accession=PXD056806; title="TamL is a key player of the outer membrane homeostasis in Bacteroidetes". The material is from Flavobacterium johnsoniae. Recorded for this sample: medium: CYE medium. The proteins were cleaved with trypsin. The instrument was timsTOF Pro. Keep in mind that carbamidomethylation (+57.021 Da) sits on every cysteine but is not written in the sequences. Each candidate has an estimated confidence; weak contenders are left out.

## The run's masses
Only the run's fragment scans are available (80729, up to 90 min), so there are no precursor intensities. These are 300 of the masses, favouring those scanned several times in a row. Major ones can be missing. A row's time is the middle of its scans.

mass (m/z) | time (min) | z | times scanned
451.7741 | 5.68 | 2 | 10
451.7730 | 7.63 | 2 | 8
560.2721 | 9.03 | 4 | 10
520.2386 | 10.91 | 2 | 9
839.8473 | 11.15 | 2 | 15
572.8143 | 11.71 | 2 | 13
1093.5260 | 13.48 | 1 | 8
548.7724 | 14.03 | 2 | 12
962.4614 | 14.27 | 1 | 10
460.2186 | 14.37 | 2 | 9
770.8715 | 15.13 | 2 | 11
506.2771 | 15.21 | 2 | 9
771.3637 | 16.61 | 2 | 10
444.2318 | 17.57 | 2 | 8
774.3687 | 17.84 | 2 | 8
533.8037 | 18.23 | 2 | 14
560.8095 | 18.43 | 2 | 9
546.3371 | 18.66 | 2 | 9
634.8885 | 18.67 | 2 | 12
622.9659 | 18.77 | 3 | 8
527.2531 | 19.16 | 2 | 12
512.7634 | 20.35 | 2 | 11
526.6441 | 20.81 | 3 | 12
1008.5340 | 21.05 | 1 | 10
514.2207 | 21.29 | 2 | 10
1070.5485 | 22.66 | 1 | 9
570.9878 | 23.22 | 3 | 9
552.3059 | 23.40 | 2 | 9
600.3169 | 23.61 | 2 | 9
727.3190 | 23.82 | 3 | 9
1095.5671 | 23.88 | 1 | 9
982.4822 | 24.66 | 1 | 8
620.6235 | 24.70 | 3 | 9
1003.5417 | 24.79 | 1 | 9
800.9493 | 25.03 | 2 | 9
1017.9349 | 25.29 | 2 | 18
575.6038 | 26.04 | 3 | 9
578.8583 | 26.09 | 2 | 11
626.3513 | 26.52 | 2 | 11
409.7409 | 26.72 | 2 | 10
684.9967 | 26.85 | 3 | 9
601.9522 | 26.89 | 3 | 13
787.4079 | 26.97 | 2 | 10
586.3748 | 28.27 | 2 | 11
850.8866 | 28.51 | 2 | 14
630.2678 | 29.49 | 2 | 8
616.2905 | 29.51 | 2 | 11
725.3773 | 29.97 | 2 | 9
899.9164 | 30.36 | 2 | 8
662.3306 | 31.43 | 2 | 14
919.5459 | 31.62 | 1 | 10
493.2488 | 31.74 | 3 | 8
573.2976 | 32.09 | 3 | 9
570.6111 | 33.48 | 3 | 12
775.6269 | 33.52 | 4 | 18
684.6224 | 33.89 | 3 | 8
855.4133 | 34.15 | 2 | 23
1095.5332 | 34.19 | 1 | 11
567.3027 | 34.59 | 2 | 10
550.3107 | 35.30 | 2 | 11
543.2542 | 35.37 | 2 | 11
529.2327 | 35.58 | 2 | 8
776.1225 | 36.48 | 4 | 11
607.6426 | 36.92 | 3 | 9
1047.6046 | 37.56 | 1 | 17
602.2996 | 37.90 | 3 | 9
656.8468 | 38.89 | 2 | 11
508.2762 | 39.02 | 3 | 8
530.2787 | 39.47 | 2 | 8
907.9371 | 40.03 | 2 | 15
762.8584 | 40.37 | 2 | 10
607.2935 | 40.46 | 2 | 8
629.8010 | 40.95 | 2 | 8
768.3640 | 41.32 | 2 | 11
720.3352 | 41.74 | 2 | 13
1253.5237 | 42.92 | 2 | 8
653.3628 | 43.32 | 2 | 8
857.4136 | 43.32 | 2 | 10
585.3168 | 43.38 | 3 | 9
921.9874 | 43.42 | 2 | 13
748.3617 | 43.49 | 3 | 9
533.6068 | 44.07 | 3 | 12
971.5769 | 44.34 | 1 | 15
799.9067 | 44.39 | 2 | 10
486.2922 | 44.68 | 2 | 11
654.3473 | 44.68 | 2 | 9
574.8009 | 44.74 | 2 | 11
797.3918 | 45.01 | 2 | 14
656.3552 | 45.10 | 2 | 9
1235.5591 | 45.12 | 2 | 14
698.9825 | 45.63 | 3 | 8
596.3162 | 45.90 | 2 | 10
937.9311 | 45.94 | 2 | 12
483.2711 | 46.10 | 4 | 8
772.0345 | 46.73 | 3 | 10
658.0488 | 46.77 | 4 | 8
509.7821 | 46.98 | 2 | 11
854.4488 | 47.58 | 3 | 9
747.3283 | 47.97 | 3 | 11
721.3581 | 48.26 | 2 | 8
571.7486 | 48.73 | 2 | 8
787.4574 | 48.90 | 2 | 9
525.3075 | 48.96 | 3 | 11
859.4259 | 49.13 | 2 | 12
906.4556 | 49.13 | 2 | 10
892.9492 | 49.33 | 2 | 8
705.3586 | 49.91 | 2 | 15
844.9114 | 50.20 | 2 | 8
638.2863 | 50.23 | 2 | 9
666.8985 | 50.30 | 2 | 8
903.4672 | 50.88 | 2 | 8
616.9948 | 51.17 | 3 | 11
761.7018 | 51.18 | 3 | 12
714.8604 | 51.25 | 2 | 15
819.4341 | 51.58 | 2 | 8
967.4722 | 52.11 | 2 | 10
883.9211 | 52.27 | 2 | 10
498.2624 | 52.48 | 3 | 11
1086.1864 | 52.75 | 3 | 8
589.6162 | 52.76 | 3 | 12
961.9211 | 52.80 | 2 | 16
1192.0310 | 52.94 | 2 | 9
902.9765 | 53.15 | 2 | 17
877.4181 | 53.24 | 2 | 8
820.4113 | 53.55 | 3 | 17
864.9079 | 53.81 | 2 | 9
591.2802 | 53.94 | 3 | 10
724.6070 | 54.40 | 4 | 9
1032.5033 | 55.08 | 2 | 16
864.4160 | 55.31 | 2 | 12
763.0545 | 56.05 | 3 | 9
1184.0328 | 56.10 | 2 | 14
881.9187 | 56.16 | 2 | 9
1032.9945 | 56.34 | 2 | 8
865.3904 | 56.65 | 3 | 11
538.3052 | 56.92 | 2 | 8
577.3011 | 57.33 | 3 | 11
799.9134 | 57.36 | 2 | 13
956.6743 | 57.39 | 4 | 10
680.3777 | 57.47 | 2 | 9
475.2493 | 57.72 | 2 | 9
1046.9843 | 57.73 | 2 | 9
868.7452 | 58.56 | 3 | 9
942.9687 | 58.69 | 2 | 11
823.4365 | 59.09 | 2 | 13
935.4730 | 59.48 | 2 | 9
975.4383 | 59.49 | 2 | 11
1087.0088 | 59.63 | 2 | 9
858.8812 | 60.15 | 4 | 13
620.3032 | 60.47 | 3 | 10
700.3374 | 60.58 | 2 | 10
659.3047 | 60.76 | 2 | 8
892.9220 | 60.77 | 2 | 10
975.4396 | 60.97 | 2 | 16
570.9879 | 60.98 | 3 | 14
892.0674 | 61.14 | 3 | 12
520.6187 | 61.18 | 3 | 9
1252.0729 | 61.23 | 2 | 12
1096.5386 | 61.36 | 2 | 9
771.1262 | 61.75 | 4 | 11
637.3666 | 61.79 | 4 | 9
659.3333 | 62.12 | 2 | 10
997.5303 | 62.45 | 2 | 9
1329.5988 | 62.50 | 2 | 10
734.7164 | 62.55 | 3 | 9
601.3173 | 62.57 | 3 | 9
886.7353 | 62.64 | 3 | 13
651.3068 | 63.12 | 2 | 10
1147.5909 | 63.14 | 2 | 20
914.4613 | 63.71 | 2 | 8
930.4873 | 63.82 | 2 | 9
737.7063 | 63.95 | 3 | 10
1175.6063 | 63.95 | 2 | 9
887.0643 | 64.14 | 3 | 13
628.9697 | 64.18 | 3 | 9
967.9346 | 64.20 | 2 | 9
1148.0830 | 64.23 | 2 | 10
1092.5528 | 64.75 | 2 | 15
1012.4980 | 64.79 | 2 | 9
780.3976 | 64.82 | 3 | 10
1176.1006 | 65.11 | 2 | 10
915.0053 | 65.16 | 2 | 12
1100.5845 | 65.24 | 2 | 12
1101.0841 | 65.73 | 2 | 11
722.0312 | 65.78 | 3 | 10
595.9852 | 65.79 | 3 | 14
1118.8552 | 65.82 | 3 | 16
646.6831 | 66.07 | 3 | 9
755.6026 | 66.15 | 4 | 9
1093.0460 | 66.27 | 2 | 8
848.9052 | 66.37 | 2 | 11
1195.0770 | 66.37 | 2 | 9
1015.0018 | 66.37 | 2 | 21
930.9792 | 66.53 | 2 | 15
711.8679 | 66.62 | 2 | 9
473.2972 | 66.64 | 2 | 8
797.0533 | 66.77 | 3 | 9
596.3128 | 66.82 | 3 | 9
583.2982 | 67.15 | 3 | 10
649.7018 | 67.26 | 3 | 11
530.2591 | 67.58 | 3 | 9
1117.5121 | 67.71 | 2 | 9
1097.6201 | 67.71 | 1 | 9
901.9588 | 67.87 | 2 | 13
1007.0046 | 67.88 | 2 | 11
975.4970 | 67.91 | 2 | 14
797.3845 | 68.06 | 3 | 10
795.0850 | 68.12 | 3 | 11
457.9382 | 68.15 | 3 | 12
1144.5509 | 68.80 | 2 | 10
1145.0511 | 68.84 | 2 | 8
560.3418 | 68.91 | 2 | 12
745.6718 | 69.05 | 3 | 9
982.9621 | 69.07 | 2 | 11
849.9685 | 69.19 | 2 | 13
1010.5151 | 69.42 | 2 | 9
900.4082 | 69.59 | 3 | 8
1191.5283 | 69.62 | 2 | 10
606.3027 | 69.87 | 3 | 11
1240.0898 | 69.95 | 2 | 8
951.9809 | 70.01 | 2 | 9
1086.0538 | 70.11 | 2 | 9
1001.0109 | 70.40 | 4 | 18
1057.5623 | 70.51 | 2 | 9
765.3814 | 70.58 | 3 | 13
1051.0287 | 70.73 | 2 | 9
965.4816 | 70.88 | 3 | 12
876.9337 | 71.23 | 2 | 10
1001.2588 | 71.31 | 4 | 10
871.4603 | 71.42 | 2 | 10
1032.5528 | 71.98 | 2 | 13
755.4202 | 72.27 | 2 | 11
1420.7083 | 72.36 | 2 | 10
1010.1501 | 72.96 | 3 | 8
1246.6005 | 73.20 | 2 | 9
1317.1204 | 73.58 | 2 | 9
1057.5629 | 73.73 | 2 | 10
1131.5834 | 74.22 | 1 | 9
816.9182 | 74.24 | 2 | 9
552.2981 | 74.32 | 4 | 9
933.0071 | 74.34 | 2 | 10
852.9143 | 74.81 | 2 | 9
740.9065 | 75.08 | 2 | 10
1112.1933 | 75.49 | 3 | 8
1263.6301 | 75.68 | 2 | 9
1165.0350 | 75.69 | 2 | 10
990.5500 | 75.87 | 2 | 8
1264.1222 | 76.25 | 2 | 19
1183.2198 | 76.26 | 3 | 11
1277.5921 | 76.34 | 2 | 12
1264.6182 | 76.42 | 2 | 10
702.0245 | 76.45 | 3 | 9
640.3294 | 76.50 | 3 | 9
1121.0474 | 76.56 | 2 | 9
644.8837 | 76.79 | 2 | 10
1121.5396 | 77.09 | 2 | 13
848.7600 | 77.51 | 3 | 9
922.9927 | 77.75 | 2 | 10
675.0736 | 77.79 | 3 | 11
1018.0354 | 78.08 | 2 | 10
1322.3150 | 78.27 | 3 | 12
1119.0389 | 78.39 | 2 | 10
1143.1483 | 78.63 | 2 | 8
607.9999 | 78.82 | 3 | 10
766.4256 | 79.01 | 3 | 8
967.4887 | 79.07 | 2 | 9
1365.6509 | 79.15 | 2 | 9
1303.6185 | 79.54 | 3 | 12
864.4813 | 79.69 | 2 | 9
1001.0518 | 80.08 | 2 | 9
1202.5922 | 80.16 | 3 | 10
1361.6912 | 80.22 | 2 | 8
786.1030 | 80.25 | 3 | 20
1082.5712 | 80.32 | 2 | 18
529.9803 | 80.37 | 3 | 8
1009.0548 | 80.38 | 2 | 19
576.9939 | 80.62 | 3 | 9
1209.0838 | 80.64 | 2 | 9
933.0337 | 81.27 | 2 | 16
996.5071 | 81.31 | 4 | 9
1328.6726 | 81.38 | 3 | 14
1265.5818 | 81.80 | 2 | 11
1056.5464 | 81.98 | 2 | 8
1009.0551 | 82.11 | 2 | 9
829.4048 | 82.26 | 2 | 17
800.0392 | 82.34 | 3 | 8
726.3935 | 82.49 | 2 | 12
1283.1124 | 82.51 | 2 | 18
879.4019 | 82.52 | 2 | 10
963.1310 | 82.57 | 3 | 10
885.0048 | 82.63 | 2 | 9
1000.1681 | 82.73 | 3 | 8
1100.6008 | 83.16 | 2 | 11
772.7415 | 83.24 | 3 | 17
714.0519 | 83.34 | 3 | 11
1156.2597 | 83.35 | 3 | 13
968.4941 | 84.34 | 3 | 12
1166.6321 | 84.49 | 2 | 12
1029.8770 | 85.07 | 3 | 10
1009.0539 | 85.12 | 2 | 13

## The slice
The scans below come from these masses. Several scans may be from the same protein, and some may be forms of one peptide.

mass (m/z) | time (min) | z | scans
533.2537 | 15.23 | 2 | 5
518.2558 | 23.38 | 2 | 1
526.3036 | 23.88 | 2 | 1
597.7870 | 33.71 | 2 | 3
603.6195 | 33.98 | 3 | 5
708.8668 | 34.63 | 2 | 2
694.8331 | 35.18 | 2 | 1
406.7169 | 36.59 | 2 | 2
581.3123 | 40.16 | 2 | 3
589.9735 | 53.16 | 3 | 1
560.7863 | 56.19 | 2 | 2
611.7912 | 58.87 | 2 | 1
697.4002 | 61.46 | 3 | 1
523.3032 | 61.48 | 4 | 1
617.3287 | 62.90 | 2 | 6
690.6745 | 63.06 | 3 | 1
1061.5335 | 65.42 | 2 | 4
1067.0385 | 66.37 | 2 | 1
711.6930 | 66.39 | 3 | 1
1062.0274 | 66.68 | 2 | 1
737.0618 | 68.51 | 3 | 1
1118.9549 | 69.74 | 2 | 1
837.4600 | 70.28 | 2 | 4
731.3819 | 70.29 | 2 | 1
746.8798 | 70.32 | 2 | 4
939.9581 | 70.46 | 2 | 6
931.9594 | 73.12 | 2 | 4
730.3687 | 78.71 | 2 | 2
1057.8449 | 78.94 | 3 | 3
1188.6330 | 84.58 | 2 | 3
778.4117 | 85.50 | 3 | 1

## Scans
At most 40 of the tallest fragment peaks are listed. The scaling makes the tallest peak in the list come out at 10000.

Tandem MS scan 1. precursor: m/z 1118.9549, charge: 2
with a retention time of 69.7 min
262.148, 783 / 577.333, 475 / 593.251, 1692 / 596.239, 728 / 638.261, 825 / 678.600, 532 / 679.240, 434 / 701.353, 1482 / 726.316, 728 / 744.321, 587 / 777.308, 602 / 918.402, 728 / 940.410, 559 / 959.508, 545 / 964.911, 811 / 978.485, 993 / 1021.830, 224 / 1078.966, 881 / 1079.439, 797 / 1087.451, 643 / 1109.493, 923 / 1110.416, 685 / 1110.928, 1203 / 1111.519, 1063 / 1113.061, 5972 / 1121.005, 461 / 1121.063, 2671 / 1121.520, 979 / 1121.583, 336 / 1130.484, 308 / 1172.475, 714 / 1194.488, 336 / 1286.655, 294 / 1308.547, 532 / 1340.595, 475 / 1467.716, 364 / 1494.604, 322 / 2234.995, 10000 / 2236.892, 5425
Annotated peaks: y2 +SR 262.148 | y5 +YLY 701.353 | y7 +GC 918.402 | y9 +M(ox)E 1194.488 | y10 +N 1308.547 | y12 +EG 1494.604 | b5 596.239 | y9-CH4SO 1130.484 | p 2236.892
Hits:
* TMFDTFEGNM(ox)EGCYLYSR | 90%

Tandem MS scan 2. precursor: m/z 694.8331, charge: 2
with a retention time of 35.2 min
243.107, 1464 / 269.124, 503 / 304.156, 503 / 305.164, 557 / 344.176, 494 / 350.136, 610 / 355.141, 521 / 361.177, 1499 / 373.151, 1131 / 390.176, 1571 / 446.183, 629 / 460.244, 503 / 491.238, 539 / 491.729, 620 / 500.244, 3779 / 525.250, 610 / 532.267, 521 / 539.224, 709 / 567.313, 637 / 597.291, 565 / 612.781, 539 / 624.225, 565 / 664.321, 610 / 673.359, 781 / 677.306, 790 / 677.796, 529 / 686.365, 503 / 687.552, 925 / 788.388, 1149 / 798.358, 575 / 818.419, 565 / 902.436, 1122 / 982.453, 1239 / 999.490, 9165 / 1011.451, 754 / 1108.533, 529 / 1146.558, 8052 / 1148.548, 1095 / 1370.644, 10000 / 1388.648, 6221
Annotated peaks: y2 +ER 304.156 | y3 +G 361.177 | y4 +V 460.244 | y6 +VN 673.359 | y7 +D 788.388 | y8 +N 902.436 | y9 +P 999.490 | y9(2+) 500.244 | y10 +F 1146.558 | b2 +QN 243.107 | b3 +F 390.176 | y9-NH3 982.453 | y9-H2O(2+) 491.238 | y9-NH3(2+) 491.729 | b3-NH3 373.151 | b9-NH3 1011.451 | p 1388.648
Hits:
* QNFPNDVNVGER | 98%

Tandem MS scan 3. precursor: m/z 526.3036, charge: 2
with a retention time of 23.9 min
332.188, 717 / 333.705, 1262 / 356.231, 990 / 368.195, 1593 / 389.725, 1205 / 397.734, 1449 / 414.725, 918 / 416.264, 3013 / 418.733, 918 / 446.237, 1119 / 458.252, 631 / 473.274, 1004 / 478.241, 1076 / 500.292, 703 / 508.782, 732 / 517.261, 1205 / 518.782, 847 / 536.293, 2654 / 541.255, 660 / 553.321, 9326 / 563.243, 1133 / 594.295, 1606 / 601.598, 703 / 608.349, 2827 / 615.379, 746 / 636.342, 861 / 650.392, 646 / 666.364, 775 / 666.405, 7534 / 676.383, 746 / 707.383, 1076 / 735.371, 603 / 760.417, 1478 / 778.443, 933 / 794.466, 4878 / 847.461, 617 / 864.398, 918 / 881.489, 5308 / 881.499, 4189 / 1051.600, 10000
Annotated peaks: nothing assigned
Hits: no peptide assigned

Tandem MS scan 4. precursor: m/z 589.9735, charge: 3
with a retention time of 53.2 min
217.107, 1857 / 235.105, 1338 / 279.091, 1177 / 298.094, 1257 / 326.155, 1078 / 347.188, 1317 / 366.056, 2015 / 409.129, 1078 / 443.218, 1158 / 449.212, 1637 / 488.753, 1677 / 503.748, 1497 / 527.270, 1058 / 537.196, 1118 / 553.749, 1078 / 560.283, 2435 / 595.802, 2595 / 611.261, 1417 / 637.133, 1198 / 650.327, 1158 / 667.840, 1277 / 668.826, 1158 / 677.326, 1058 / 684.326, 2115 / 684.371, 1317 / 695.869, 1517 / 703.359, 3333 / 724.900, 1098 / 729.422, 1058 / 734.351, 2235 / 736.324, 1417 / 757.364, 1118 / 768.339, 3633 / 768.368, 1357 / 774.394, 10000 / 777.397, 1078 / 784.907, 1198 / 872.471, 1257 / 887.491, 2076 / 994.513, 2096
Annotated peaks: y3 +EAK 347.188 | y6 +NEI 703.359 | y7 +A 774.394 | y8 +L 887.491 | b7 768.339 | b9 +LL 994.513 | y7-NH3 757.364 | y13-NH3(2+) 695.869 | b9-H2O(2+) 488.753
Hits:
* TVCHQAALLANEIEAK | 90%

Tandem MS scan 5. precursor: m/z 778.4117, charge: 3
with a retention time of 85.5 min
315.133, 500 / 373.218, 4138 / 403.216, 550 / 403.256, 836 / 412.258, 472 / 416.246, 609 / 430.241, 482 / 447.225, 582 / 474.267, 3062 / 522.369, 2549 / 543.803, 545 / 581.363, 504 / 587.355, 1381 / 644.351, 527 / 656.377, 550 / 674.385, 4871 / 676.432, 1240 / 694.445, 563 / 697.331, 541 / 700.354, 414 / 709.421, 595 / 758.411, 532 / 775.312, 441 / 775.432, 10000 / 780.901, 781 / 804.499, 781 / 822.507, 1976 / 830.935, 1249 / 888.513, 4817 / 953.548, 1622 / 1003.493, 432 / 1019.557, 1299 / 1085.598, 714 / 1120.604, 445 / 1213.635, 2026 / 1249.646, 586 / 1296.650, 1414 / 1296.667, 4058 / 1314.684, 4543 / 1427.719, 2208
Annotated peaks: y3 +PTR 373.218 | y4 +T 474.267 | y5 +L 587.355 | y6 +S 674.385 | y7 +T 775.432 | y8 +I 888.513 | y9 +M 1019.557 | y10 +T 1120.604 | y11 +E 1249.646 | b5 522.369 | b7 +AT 694.445 | b8 +Q 822.507 | b9 +M 953.548 | b11 +ME 1213.635 | b12 +T 1314.684 | y6-H2O 656.377 | y7-NH3 758.411 | b7-H2O 676.432 | b8-H2O 804.499 | b12-H2O 1296.667 | b13-H2O 1427.719 | int(TSLT) 403.216 | int(TMIT) 447.225 | int(PVIVAT) 581.363
Hits:
* IPVIVATQMMETMITSLTPTR | 99%

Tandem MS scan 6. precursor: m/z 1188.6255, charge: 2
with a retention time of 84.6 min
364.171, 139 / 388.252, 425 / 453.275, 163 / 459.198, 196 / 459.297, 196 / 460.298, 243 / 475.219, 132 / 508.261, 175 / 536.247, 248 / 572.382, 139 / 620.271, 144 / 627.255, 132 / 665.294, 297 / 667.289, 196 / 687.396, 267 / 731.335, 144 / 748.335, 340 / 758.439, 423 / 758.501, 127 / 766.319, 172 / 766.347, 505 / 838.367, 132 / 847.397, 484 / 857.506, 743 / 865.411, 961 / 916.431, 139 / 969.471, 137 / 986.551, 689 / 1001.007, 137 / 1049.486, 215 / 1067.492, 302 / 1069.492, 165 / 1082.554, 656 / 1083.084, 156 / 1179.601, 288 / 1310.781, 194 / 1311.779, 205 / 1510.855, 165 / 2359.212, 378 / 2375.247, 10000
Annotated peaks: y4 388.252 | y5 +A 459.297 | y6 +I 572.382 | y7 +D 687.396 | y8 +A 758.439 | y9 +V 857.506 | y10 +E 986.551 | y19(2+) 1001.007 | y20(2+) +Y 1082.554 | b4 536.247 | b5 +E 665.294 | b6 +T 766.347 | b7 +V 865.411 | b9 +SN(deam) 1067.492 | b6-H2O 748.335 | b7-H2O 847.397 | a4 508.261 | p-H2O(2+) 1179.601
Hits:
* VLYCETVSN(deam)PLLEVADIAGLAK | 50%
* VLYCETVSNPLLEVADIAGLAK picked at isotope +1 | 35%
A deamidated peptide is hard to tell from a heavier isotope of the unmodified one.

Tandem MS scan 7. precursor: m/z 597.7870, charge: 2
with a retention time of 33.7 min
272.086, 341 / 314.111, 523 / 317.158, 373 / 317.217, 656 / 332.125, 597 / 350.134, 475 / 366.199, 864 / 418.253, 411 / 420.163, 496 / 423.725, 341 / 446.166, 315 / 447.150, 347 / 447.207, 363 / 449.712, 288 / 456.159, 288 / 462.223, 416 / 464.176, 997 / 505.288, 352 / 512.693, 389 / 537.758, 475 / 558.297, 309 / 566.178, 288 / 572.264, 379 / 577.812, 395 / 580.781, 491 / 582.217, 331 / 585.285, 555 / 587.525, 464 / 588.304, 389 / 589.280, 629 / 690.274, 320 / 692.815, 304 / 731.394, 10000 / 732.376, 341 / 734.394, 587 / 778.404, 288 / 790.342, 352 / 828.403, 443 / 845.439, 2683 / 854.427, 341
Annotated peaks: y3 +GLK 317.217 | y7 731.394 | y7(2+) 366.199 | y8 +N 845.439 | b3 +SDF 350.134 | b4 +N 464.176 | b6 +PE 690.274 | y8-NH3 828.403 | b3-H2O 332.125 | b4-H2O 446.166 | b4-NH3 447.150 | p-NH3(2+) 589.280 | int(PESTGL) 585.285
Hits:
* SDFNPESTGLK | 90%

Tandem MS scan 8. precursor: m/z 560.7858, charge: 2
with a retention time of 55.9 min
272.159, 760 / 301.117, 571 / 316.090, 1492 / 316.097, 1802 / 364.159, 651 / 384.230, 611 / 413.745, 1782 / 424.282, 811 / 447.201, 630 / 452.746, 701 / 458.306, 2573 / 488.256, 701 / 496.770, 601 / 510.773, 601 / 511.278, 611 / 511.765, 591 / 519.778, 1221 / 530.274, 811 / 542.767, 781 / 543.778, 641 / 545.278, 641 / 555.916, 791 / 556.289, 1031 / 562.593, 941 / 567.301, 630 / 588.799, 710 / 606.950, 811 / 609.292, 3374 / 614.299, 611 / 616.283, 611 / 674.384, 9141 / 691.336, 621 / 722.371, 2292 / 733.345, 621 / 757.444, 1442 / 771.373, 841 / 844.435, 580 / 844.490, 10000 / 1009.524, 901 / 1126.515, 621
Annotated peaks: y4 458.306 | y6 +TD 674.384 | y8 +GL 844.490 | y8-H2O(2+) 413.745 | b3-H2O 316.097 | int(GLT) 272.159
Hits:
* EM(ox)GLTDGLIR | 90%

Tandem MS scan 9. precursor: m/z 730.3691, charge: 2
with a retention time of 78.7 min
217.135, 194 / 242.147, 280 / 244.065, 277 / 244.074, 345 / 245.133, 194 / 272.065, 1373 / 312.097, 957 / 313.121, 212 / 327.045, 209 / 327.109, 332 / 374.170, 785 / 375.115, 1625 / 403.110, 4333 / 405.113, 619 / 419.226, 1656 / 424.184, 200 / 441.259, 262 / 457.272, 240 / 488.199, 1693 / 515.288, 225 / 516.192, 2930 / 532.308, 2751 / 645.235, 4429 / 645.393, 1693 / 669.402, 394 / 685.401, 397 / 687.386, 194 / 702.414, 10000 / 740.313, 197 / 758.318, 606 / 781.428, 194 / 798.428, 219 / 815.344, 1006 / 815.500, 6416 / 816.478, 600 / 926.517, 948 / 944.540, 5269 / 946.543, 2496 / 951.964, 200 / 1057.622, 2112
Annotated peaks: y4 419.226 | y5 +L 532.308 | y6 +I 645.393 | y7 +G 702.414 | y8 +L 815.500 | y9 +E 944.540 | y10 +I 1057.622 | b2 +(pyro)-QC 272.065 | b3 +M 403.110 | b4 +I 516.192 | b5 +E 645.235 | b6 +L 758.318 | b7 +G 815.344 | y5-NH3 515.288 | y9-H2O 926.517 | b6-H2O 740.313 | a2 244.074 | a3 375.115 | a4 488.199 | int(MI-CO) 217.135 | int(MI) 245.133
Hits:
* (pyro)-QCMIELGILNSAK | 99%

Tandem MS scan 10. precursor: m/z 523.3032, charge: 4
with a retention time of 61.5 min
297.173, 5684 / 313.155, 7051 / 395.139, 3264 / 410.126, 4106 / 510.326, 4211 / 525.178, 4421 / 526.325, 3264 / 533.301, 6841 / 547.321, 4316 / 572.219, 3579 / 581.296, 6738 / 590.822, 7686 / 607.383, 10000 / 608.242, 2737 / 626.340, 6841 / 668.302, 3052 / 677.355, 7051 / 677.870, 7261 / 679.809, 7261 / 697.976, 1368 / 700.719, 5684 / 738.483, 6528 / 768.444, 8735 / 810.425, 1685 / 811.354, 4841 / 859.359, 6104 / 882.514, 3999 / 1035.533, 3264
Annotated peaks: y6 768.444 | y9(2+) +SPI 533.301 | y10(2+) +D 590.822 | y11(2+) +A 626.340 | b7 738.483 | b5-H2O 510.326 | b6-H2O 607.383
Hits:
* IVLTTPLTADSPINEHLKK | 90%

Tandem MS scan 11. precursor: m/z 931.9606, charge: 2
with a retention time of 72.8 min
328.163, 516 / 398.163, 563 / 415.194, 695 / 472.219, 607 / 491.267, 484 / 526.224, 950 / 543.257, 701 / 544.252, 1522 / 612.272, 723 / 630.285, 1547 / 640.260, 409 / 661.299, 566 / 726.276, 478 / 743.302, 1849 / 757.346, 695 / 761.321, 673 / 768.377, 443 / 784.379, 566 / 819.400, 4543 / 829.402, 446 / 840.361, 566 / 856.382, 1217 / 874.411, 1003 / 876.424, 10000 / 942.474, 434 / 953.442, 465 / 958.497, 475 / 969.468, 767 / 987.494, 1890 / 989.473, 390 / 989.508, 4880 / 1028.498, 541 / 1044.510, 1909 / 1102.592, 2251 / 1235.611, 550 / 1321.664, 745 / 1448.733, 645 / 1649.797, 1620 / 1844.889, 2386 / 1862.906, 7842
Annotated peaks: y7 819.400 | y8 +G 876.424 | y9 +L 989.508 | y10 +L 1102.592 | y14 1448.733 | y15(2+) +S 768.377 | y16 +N 1649.797 | b3 +NVN 328.163 | b4 +S 415.194 | b5 +G 472.219 | b6 +A 543.257 | b7 +S 630.285 | b8 +M 761.321 | b9 +L 874.411 | b10 +L 987.494 | b11 +G 1044.510 | b4-NH3 398.163 | b6-NH3 526.224 | b7-H2O 612.272 | b8-H2O 743.302 | b10-H2O 969.468 | p 1862.906
Hits:
* NVNSGASMLLGPTMDSLR | 99%

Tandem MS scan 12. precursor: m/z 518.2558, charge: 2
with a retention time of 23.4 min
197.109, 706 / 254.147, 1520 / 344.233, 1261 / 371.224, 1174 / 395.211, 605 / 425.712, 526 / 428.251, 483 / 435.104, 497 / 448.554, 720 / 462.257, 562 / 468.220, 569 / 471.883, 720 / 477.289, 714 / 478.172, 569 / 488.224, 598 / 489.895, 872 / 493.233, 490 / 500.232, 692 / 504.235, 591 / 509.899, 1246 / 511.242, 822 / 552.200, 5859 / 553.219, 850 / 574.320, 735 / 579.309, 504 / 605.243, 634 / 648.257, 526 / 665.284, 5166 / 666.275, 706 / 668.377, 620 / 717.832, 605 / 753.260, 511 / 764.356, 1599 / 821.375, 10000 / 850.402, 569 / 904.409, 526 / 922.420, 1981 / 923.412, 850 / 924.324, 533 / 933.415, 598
Annotated peaks: y4 552.200 | y5 +I 665.284 | y6 +V 764.356 | y7 +G 821.375 | y8 +T 922.420 | b4 371.224 | y5-NH3 648.257 | y8-H2O 904.409 | b3-H2O 254.147
Hits:
* ITGVICGCR | 99%

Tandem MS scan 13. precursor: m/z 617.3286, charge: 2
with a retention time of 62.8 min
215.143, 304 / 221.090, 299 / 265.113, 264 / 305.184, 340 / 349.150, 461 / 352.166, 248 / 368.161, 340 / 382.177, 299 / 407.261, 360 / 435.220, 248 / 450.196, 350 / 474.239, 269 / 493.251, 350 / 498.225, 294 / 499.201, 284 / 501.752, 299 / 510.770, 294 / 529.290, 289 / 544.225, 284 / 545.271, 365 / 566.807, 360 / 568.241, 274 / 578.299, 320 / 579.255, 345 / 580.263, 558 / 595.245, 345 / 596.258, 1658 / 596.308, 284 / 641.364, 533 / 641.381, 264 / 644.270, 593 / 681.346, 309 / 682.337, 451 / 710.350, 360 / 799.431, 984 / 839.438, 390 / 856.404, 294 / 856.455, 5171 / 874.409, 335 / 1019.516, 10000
Annotated peaks: y3 +FLK 407.261 | y5 +YA 641.364 | y7 +GT 799.431 | y8 +G 856.455 | y9 +Y 1019.516 | y10(2+) +I 566.807 | b2 +TI 215.143 | b4 +YG 435.220 | y8-NH3 839.438 | y9-NH3(2+) 501.752 | b5-H2O 474.239 | int(YG) 221.090 | int(YAF) 382.177
Hits:
* TIYGGTYAFLK | 99%

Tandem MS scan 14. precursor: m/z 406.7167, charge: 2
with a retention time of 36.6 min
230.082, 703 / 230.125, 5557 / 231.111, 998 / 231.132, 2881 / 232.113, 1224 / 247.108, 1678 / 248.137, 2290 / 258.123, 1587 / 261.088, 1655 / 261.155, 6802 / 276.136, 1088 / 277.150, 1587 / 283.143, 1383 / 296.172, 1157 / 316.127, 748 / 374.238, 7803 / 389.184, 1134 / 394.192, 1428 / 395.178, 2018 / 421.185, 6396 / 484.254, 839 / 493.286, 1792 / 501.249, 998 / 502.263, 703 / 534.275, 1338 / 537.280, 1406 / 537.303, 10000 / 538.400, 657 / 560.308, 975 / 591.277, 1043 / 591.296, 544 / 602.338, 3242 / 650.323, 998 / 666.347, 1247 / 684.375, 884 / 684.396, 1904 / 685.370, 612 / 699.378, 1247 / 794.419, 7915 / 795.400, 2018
Annotated peaks: nothing assigned
Hits: unidentified

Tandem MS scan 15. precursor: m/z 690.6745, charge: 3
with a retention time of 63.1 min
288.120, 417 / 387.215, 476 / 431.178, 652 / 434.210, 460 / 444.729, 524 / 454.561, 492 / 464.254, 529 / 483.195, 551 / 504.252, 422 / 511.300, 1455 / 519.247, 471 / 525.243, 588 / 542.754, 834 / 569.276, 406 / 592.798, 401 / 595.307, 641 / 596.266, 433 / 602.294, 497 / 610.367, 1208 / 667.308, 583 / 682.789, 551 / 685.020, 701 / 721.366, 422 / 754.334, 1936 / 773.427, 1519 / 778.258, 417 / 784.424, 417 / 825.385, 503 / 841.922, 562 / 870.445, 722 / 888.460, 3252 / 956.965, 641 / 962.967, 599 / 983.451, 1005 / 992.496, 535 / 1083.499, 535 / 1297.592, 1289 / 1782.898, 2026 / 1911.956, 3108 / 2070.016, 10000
Annotated peaks: y4 511.300 | y5 +V 610.367 | y6 +Y 773.427 | y6(2+) 387.215 | y7 +D 888.460 | y7(2+) 444.729 | y10(2+) +DTV 602.294 | y15 1782.898 | y16 +E 1911.956 | b3 +SAE 288.120 | b7 754.334 | b8(2+) +L 434.210 | b10 +DT 1083.499 | b12 +VD 1297.592 | y7-H2O 870.445 | p 2070.016 | int(DTVD) 431.178
Hits:
* SAETDHLLDTVDYVHLNK | 99%

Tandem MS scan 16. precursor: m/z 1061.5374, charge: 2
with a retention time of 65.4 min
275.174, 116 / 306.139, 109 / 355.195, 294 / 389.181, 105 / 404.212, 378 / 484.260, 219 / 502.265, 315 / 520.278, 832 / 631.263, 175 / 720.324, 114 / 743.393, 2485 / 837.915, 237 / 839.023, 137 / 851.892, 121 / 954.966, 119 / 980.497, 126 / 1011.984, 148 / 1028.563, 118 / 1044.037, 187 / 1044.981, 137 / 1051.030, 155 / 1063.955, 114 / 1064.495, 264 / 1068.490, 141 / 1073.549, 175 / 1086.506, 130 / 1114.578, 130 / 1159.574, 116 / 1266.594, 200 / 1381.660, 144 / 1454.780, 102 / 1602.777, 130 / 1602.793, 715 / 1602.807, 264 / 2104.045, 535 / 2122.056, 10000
Annotated peaks: y2 +QK 275.174 | y3 +E 404.212 | y6 +PLE 743.393 | y10 1159.574 | y15 1602.793 | b5 520.278 | b13 1266.594 | b5-H2O 502.265 | p 2122.056
Hits:
* TLFSAPGTSTSSEIPLEEQK | 90%

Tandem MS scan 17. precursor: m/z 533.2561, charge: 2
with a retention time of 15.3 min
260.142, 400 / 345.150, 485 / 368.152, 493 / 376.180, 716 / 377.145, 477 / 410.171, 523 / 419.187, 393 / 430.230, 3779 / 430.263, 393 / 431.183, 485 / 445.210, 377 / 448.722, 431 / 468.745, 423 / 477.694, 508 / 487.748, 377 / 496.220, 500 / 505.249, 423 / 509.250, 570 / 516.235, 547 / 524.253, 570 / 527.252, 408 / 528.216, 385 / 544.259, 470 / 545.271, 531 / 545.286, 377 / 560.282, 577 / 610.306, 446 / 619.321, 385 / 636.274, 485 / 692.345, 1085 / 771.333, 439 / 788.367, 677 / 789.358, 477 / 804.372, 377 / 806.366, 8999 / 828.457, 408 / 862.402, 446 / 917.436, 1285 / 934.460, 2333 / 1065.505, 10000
Annotated peaks: y4 430.230 | y7 +DFN 806.366 | y8 +K 934.460 | b2 +MK 260.142 | b5 +DFN 636.274 | b7 +PA 804.372 | y8-NH3 917.436 | p-H2O(2+) 524.253 | p 1065.505 | int(DFN) 377.145
Hits:
* MKDFNPADK | 98%

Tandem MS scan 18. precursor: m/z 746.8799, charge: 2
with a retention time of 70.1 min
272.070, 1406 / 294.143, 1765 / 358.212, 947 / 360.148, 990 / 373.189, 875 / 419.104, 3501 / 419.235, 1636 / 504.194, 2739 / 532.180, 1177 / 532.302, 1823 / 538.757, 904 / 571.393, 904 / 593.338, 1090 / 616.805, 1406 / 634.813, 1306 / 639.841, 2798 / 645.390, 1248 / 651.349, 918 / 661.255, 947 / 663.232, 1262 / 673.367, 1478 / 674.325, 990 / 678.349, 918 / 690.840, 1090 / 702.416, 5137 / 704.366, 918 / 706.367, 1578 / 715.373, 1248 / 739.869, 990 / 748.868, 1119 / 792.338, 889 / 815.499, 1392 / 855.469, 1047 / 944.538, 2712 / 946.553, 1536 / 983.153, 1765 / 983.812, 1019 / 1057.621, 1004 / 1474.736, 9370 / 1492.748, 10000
Relative to scan 9, this peptide measures about 33.02 Da heavier. Recurring here: that scan's y5, y6, y7, y8, y9 and y10.
Annotated peaks: y5 532.302 | y6 +I 645.390 | y7 +G 702.416 | y8 +L 815.499 | y9 +E 944.538 | y10 +I 1057.621 | y12-NH3(2+) 674.325 | b2-NH3 272.070 | b3-NH3 419.104 | b4-NH3 532.180 | p 1492.748
Hits:
* QCM(ox)IELGILNSAK | 99%

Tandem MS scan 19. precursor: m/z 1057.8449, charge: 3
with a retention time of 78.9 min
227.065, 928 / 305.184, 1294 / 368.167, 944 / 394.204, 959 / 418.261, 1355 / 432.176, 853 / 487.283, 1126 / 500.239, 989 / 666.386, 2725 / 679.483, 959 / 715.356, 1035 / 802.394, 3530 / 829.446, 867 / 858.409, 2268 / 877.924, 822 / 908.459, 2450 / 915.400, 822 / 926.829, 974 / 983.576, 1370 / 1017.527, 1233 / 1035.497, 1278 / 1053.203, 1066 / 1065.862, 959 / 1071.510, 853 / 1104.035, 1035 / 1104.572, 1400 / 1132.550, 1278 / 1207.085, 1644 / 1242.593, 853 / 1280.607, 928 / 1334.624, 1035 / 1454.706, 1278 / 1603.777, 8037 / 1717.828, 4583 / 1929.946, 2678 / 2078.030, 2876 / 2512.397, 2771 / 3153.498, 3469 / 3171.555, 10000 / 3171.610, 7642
Annotated peaks: y3 +SAK 305.184 | y4 +L 418.261 | y6 +TF 666.386 | y7 +Y 829.446 | y9 +ST 1017.527 | y10 +S 1104.572 | y15 1603.777 | y15(2+) 802.394 | y16 +N 1717.828 | y20 2078.030 | y21(2+) +E 1104.035 | y22(2+) +G 1132.550 | b7 908.459 | b13 1454.706 | b11-H2O 1280.607 | int(PSISD) 500.239
Hits:
* IQDLQYFGEFGGVNPSISDSSTYTFLSAK | 90%

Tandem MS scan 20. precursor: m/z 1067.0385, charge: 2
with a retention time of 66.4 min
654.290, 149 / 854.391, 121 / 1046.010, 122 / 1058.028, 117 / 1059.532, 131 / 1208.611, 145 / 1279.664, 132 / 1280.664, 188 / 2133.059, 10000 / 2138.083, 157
Annotated peaks: y11 1208.611 | y12 +A 1279.664 | b6 654.290 | b8 +SL 854.391 | p-H2O(2+) 1058.028 | p 2133.059 | y12 iso1 1280.664
Hits:
* SAFGYQSLAYAGLETGVKDR | 60%

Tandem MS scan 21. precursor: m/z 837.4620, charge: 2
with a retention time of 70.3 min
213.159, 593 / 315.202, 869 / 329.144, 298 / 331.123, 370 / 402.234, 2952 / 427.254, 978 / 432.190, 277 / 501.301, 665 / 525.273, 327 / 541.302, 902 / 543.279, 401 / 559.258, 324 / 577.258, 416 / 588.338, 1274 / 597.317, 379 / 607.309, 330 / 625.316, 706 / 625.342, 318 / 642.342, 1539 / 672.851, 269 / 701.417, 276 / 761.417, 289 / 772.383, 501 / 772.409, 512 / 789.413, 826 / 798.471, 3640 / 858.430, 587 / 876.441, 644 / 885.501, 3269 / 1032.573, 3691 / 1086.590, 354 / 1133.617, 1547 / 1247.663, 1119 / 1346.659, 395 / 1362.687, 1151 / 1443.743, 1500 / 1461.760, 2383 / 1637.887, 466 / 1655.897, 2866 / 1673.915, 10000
Annotated peaks: y3 +PAK 315.202 | y4 +S 402.234 | y5 +V 501.301 | y6 +S 588.338 | y7 +L 701.417 | y8 +P 798.471 | y9 +S 885.501 | y10 +F 1032.573 | y11 +T 1133.617 | y12 +N 1247.663 | y13 +D 1362.687 | y14 +V 1461.760 | b2 +LV 213.159 | b4 +VD 427.254 | b5 +N 541.302 | b6 +T 642.342 | b7 +F 789.413 | b8 +S 876.441 | b10 +PL 1086.590 | y14-H2O 1443.743 | y15-NH3(2+) 772.409 | b6-NH3 625.316 | b7-NH3 772.383 | b8-H2O 858.430 | a7 761.417 | p 1673.915 | int(VDN) 329.144 | int(DNT) 331.123
Hits:
* LVVDNTFSPLSVSPAK | 99%

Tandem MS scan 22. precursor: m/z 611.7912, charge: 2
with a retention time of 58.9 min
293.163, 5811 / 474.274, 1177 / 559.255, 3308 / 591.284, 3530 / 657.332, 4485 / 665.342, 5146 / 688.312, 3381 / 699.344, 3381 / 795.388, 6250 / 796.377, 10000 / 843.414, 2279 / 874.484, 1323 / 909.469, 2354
Annotated peaks: y6 795.388 | b5 559.255
Hits:
* ANELMELM(ox)QK | 50%
* ANELM(ox)ELMQK | 10%
Localization is not certain.

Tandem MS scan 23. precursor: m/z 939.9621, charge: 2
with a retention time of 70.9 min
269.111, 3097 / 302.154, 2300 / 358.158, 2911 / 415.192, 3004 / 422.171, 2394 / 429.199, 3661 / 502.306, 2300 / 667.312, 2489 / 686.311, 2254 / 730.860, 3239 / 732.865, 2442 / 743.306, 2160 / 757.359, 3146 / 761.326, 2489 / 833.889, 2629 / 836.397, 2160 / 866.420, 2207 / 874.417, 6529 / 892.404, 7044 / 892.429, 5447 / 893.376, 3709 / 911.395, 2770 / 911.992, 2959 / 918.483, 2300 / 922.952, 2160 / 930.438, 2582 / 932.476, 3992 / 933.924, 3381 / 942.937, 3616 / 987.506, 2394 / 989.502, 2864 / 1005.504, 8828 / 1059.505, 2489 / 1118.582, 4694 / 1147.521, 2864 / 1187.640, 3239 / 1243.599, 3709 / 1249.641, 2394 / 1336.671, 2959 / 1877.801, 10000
Compared with scan 11, this peptide measures about 16.00 Da heavier. The peaks in common include scan 11's b4, b8, b9 and b10. Shifted by that mass: scan 11's y8 to 892.429, y9 to 1005.504, y10 to 1118.582.
Annotated peaks: y8 892.429 | y9 +L 1005.504 | y10 +L 1118.582 | y11 +M 1249.641 | y12 +S 1336.671 | y14(2+) +GA 732.865 | b4 415.192 | b8 761.326 | b9 +L 874.417 | b10 +L 987.506 | b8-H2O 743.306
Hits:
* NVNSGASMLLGPTM(ox)DSLR | 90%

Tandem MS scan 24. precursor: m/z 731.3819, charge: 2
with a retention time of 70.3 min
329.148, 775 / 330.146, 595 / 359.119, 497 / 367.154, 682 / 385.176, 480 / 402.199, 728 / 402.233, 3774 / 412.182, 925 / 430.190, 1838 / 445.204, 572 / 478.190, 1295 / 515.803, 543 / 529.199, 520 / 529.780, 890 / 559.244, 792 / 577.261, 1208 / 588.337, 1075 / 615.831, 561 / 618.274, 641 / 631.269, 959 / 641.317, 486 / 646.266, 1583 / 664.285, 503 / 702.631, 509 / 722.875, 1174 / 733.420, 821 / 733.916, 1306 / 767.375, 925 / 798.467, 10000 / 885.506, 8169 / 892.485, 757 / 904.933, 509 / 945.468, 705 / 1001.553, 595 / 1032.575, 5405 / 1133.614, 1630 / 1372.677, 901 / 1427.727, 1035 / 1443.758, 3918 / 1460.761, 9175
Compared with scan 21, the neutral mass is about 212.16 Da lighter. Recurring here: scan 21's y4, y6, y8, y9, y10 and y11. Moved by the same mass: that scan's b5 to 329.148 (b3 here), b6 to 430.190 (b4 here), b7 to 577.261 (b5 here), b8 to 664.285 (b6 here).
Annotated peaks: y4 402.233 | y6 +SV 588.337 | y8 +PL 798.467 | y9 +S 885.506 | y10 +F 1032.575 | y11 +T 1133.614 | b3 +VDN 329.148 | b4 +T 430.190 | b5 +F 577.261 | b6 +S 664.285 | y12-NH3(2+) 615.831 | b4-H2O 412.182 | b5-H2O 559.244 | a4 402.199 | p-NH3(2+) 722.875 | int(DNTF) 478.190
Hits:
* VDNTFSPLSVSPAK | 90%

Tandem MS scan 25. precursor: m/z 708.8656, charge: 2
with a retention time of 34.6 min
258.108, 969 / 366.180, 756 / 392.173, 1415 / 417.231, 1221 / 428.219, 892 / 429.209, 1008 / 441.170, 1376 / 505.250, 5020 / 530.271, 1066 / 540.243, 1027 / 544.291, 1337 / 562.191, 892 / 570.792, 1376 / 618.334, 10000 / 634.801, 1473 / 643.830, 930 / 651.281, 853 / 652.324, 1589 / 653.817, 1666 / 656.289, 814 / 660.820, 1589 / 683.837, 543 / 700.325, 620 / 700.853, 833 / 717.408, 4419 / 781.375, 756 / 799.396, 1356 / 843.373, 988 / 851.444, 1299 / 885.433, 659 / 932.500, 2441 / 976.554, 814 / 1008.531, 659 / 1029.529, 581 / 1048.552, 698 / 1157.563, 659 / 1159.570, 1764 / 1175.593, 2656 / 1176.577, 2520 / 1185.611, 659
Annotated peaks: y3 +CGR 392.173 | y4 +I 505.250 | y5 +I 618.334 | y6 +V 717.408 | y8 +NT 932.500 | y10 +EN 1175.593 | y11(2+) +Q 652.324 | b6 700.325 | b7 +V 799.396 | b10 +IIC 1185.611 | y9-NH3 1029.529 | y10-H2O 1157.563 | b7-H2O 781.375 | b9-NH3 1008.531 | int(QE) 258.108 | int(NNTV) 429.209
Hits:
* IQENNTVIICGR | 99%

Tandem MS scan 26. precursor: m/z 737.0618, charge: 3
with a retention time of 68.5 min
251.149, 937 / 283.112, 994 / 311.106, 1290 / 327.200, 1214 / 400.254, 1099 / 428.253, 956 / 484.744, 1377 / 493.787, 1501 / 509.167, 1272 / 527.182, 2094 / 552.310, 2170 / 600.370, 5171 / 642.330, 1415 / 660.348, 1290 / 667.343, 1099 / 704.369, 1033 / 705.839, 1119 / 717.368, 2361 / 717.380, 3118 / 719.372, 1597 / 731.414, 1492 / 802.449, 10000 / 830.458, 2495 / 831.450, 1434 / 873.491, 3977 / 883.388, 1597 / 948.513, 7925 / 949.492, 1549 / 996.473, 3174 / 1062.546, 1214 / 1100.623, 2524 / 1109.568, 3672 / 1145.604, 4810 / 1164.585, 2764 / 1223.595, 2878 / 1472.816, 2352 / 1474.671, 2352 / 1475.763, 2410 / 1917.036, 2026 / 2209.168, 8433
Annotated peaks: y5 600.370 | y6 +M 731.414 | y7 +A 802.449 | y8 +A 873.491 | y9(2+) +L 493.787 | y10 +N 1100.623 | y15(2+) 831.450 | b8 883.388 | b9 +L 996.473 | b10 +I 1109.568 | b11 +N 1223.595 | b13(2+) +LA 704.369 | y13-NH3 1472.816 | b12-NH3(2+) 660.348 | p 2209.168
Hits:
* GYAQKGDYLINLAAMPIKDK | 90%

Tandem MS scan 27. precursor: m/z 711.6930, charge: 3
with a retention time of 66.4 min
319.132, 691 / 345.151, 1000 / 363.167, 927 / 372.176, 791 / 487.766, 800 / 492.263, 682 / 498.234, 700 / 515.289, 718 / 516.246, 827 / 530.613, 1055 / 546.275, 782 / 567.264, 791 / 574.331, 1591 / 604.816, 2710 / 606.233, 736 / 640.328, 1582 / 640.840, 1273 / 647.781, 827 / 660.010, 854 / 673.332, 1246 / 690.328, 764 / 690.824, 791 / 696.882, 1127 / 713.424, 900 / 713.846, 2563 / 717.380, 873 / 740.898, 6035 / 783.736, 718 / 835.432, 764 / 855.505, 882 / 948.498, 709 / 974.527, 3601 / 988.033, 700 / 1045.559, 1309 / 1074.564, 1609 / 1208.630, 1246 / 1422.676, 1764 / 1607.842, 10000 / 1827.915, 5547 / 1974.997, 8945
Annotated peaks: y5 574.331 | y9 974.527 | y9(2+) 487.766 | y10 +A 1045.559 | y11 +Y 1208.630 | y11(2+) 604.816 | y12(2+) +A 640.328 | y13(2+) +L 696.882 | y15 +QS 1607.842 | y17 +GY 1827.915 | y18 +F 1974.997 | b4 363.167 | b4-H2O 345.151
Hits:
* SAFGYQSLAYAGLETGVKDR | 99%

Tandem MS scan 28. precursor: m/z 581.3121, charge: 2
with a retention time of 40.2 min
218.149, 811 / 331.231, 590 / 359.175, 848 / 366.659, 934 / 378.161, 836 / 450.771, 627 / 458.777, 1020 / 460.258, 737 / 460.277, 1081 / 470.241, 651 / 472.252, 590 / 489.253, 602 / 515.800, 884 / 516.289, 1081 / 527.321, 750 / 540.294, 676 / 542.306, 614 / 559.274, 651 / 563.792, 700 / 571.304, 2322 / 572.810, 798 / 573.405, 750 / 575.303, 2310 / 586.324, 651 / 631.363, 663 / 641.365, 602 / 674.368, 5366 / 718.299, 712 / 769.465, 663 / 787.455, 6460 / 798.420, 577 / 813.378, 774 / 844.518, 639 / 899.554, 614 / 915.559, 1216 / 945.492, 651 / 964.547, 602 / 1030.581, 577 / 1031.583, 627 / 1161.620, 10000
Annotated peaks: y2 +AK 218.149 | y3 +L 331.231 | y4 +E 460.277 | y5 +D 575.303 | y6 +V 674.368 | y7 +L 787.455 | y8 +K 915.559 | y9 +D 1030.581 | y9(2+) 515.800 | b4-H2O 470.241 | b7-H2O 813.378 | p-NH3(2+) 572.810 | p 1161.620 | y9 iso1 1031.583
Hits:
* MDKLVDELAK | 99%

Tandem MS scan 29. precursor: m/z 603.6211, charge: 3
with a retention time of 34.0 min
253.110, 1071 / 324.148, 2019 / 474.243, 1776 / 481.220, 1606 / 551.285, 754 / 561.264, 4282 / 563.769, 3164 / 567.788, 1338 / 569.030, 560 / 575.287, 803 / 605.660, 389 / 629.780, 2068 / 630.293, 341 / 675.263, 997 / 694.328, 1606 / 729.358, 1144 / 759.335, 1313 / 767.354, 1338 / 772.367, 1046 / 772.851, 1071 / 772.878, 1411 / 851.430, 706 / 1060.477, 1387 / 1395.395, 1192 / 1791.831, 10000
Annotated peaks: y4 551.285 | y9(2+) 567.788 | y13(2+) 772.367 | b11(2+) 629.780 | b13(2+) +QF 767.354 | b10-NH3(2+) 563.769
Hits:
* QHSHNAHFLADQFEK | 90%

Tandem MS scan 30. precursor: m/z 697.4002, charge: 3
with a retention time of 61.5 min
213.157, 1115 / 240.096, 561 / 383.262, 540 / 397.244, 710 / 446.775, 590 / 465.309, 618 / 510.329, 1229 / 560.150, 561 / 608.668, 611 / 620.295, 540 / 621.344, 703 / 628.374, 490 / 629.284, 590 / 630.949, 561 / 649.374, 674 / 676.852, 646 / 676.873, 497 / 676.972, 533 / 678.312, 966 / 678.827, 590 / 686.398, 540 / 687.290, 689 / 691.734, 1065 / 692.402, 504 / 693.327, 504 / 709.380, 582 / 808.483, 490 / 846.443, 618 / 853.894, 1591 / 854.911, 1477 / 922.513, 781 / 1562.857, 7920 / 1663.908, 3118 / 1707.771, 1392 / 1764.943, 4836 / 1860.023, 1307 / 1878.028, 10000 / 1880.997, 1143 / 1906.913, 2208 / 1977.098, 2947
Annotated peaks: y12(2+) 676.852 | y14 +PL 1562.857 | y15 +T 1663.908 | y16 +T 1764.943 | y17 +L 1878.028 | y18 +V 1977.098 | b2 +IV 213.157 | y17-H2O 1860.023 | b5-H2O 510.329 | p-NH3(3+) 691.734
Hits:
* IVLTTPLTADSPINEHLKK | 90%

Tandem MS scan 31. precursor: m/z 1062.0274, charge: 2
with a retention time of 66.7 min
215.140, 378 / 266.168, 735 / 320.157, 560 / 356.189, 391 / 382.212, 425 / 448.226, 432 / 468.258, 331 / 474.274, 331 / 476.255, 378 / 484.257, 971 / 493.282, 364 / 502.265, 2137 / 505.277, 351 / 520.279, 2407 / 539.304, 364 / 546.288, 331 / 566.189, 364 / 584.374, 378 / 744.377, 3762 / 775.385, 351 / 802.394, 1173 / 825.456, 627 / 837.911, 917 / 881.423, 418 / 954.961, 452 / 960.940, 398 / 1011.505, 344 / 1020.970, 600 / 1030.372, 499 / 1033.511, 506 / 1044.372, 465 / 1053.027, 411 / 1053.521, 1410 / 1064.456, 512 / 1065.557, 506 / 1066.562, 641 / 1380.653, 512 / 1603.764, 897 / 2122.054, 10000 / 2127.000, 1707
Annotated peaks: nothing assigned
Hits: no confident match

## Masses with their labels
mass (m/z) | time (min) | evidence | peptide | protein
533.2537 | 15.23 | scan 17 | MKDFNPADK | Cystathionine gamma-synthase (A5FI08)
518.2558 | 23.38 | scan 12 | ITGVICGCR | DUF2200 domain-containing protein (A0A1M5SVJ3)
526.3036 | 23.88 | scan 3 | unknown | -
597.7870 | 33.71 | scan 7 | SDFNPESTGLK | 4-hydroxyphenylpyruvate dioxygenase (A5FM06)
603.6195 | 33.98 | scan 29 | QHSHNAHFLADQFEK | Cystathionine gamma-synthase (A5FI08)
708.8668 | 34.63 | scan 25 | IQENNTVIICGR | Uncharacterized oxidoreductase (A0A1M5QHU1)
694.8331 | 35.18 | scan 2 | QNFPNDVNVGER | Pyruvate kinase (A0A1M5HC92)
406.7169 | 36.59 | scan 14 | unknown | -
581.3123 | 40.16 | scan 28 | MDKLVDELAK | DUF2200 domain-containing protein (A0A1M5SVJ3)
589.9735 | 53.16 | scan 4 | TVCHQAALLANEIEAK | Pyruvate kinase (A0A1M5HC92)
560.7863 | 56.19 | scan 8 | EM(ox)GLTDGLIR | Cystathionine gamma-synthase (A5FI08)
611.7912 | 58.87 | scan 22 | ANELMELM(ox)QK (only a guess) | Cystathionine gamma-synthase (A5FI08), if the peptide is right
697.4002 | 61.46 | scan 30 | IVLTTPLTADSPINEHLKK | 4-hydroxyphenylpyruvate dioxygenase (A5FM06)
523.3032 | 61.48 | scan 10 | IVLTTPLTADSPINEHLKK | 4-hydroxyphenylpyruvate dioxygenase (A5FM06)
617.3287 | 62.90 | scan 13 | TIYGGTYAFLK | Cystathionine gamma-synthase (A5FI08)
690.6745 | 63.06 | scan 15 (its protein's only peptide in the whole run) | SAETDHLLDTVDYVHLNK | 7,8-dihydroneopterin aldolase (A0A1M5HN07) (rests on one peptide)
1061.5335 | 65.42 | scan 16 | TLFSAPGTSTSSEIPLEEQK | Cystathionine gamma-synthase (A5FI08)
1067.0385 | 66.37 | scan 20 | SAFGYQSLAYAGLETGVKDR (uncertain) | 4-hydroxyphenylpyruvate dioxygenase (A5FM06), if the peptide is right
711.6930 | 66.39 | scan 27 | SAFGYQSLAYAGLETGVKDR | 4-hydroxyphenylpyruvate dioxygenase (A5FM06)
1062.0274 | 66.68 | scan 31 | unknown | -
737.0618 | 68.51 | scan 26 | GYAQKGDYLINLAAMPIKDK | Pyruvate kinase (A0A1M5HC92)
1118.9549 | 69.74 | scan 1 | TMFDTFEGNM(ox)EGCYLYSR | Cystathionine gamma-synthase (A5FI08)
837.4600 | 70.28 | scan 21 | LVVDNTFSPLSVSPAK | Cystathionine gamma-synthase (A5FI08)
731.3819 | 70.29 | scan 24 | VDNTFSPLSVSPAK | Cystathionine gamma-synthase (A5FI08)
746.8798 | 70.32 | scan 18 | QCM(ox)IELGILNSAK | Cystathionine gamma-synthase (A5FI08)
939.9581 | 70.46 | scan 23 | NVNSGASMLLGPTM(ox)DSLR | Cystathionine gamma-synthase (A5FI08)
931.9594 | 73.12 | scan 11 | NVNSGASMLLGPTMDSLR | Cystathionine gamma-synthase (A5FI08)
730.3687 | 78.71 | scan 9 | (pyro)-QCMIELGILNSAK | Cystathionine gamma-synthase (A5FI08)
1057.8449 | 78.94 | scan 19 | IQDLQYFGEFGGVNPSISDSSTYTFLSAK | Cystathionine gamma-synthase (A5FI08)
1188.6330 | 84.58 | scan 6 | VLYCETVSN(deam)PLLEVADIAGLAK (uncertain) | Cystathionine gamma-synthase (A5FI08)
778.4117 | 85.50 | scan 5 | IPVIVATQMMETMITSLTPTR | Pyruvate kinase (A0A1M5HC92)

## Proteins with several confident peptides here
- Scans 1, 6, 8, 9, 11, 13, 16, 17, 18, 19, 21, 23, 24 and 29: 12 peptides of Cystathionine gamma-synthase (Fjoh_2131, A5FI08). These scans cover residues 1-56, 107-117, 148-169, 178-193, 230-247, 264-278, 345-374 and 392-404 of its 414 residues. Scan 22 may belong here too.
- Scans 2, 4, 5 and 26: 4 peptides of Pyruvate kinase (SAMN05444388_101800, A0A1M5HC92). These scans cover residues 112-123, 274-294, 361-376 and 446-465 of its 477 residues.
- Scans 7, 10, 27 and 30: 3 peptides of 4-hydroxyphenylpyruvate dioxygenase (Fjoh_0729, A5FM06). These scans cover residues 47-66, 78-96 and 173-183 of its 386 residues. Scan 20 may belong here too.
- Scans 12 and 28: 2 peptides of DUF2200 domain-containing protein (SAMN05444388_110156, A0A1M5SVJ3). These scans cover residues 73-81 and 96-105 of its 115 residues.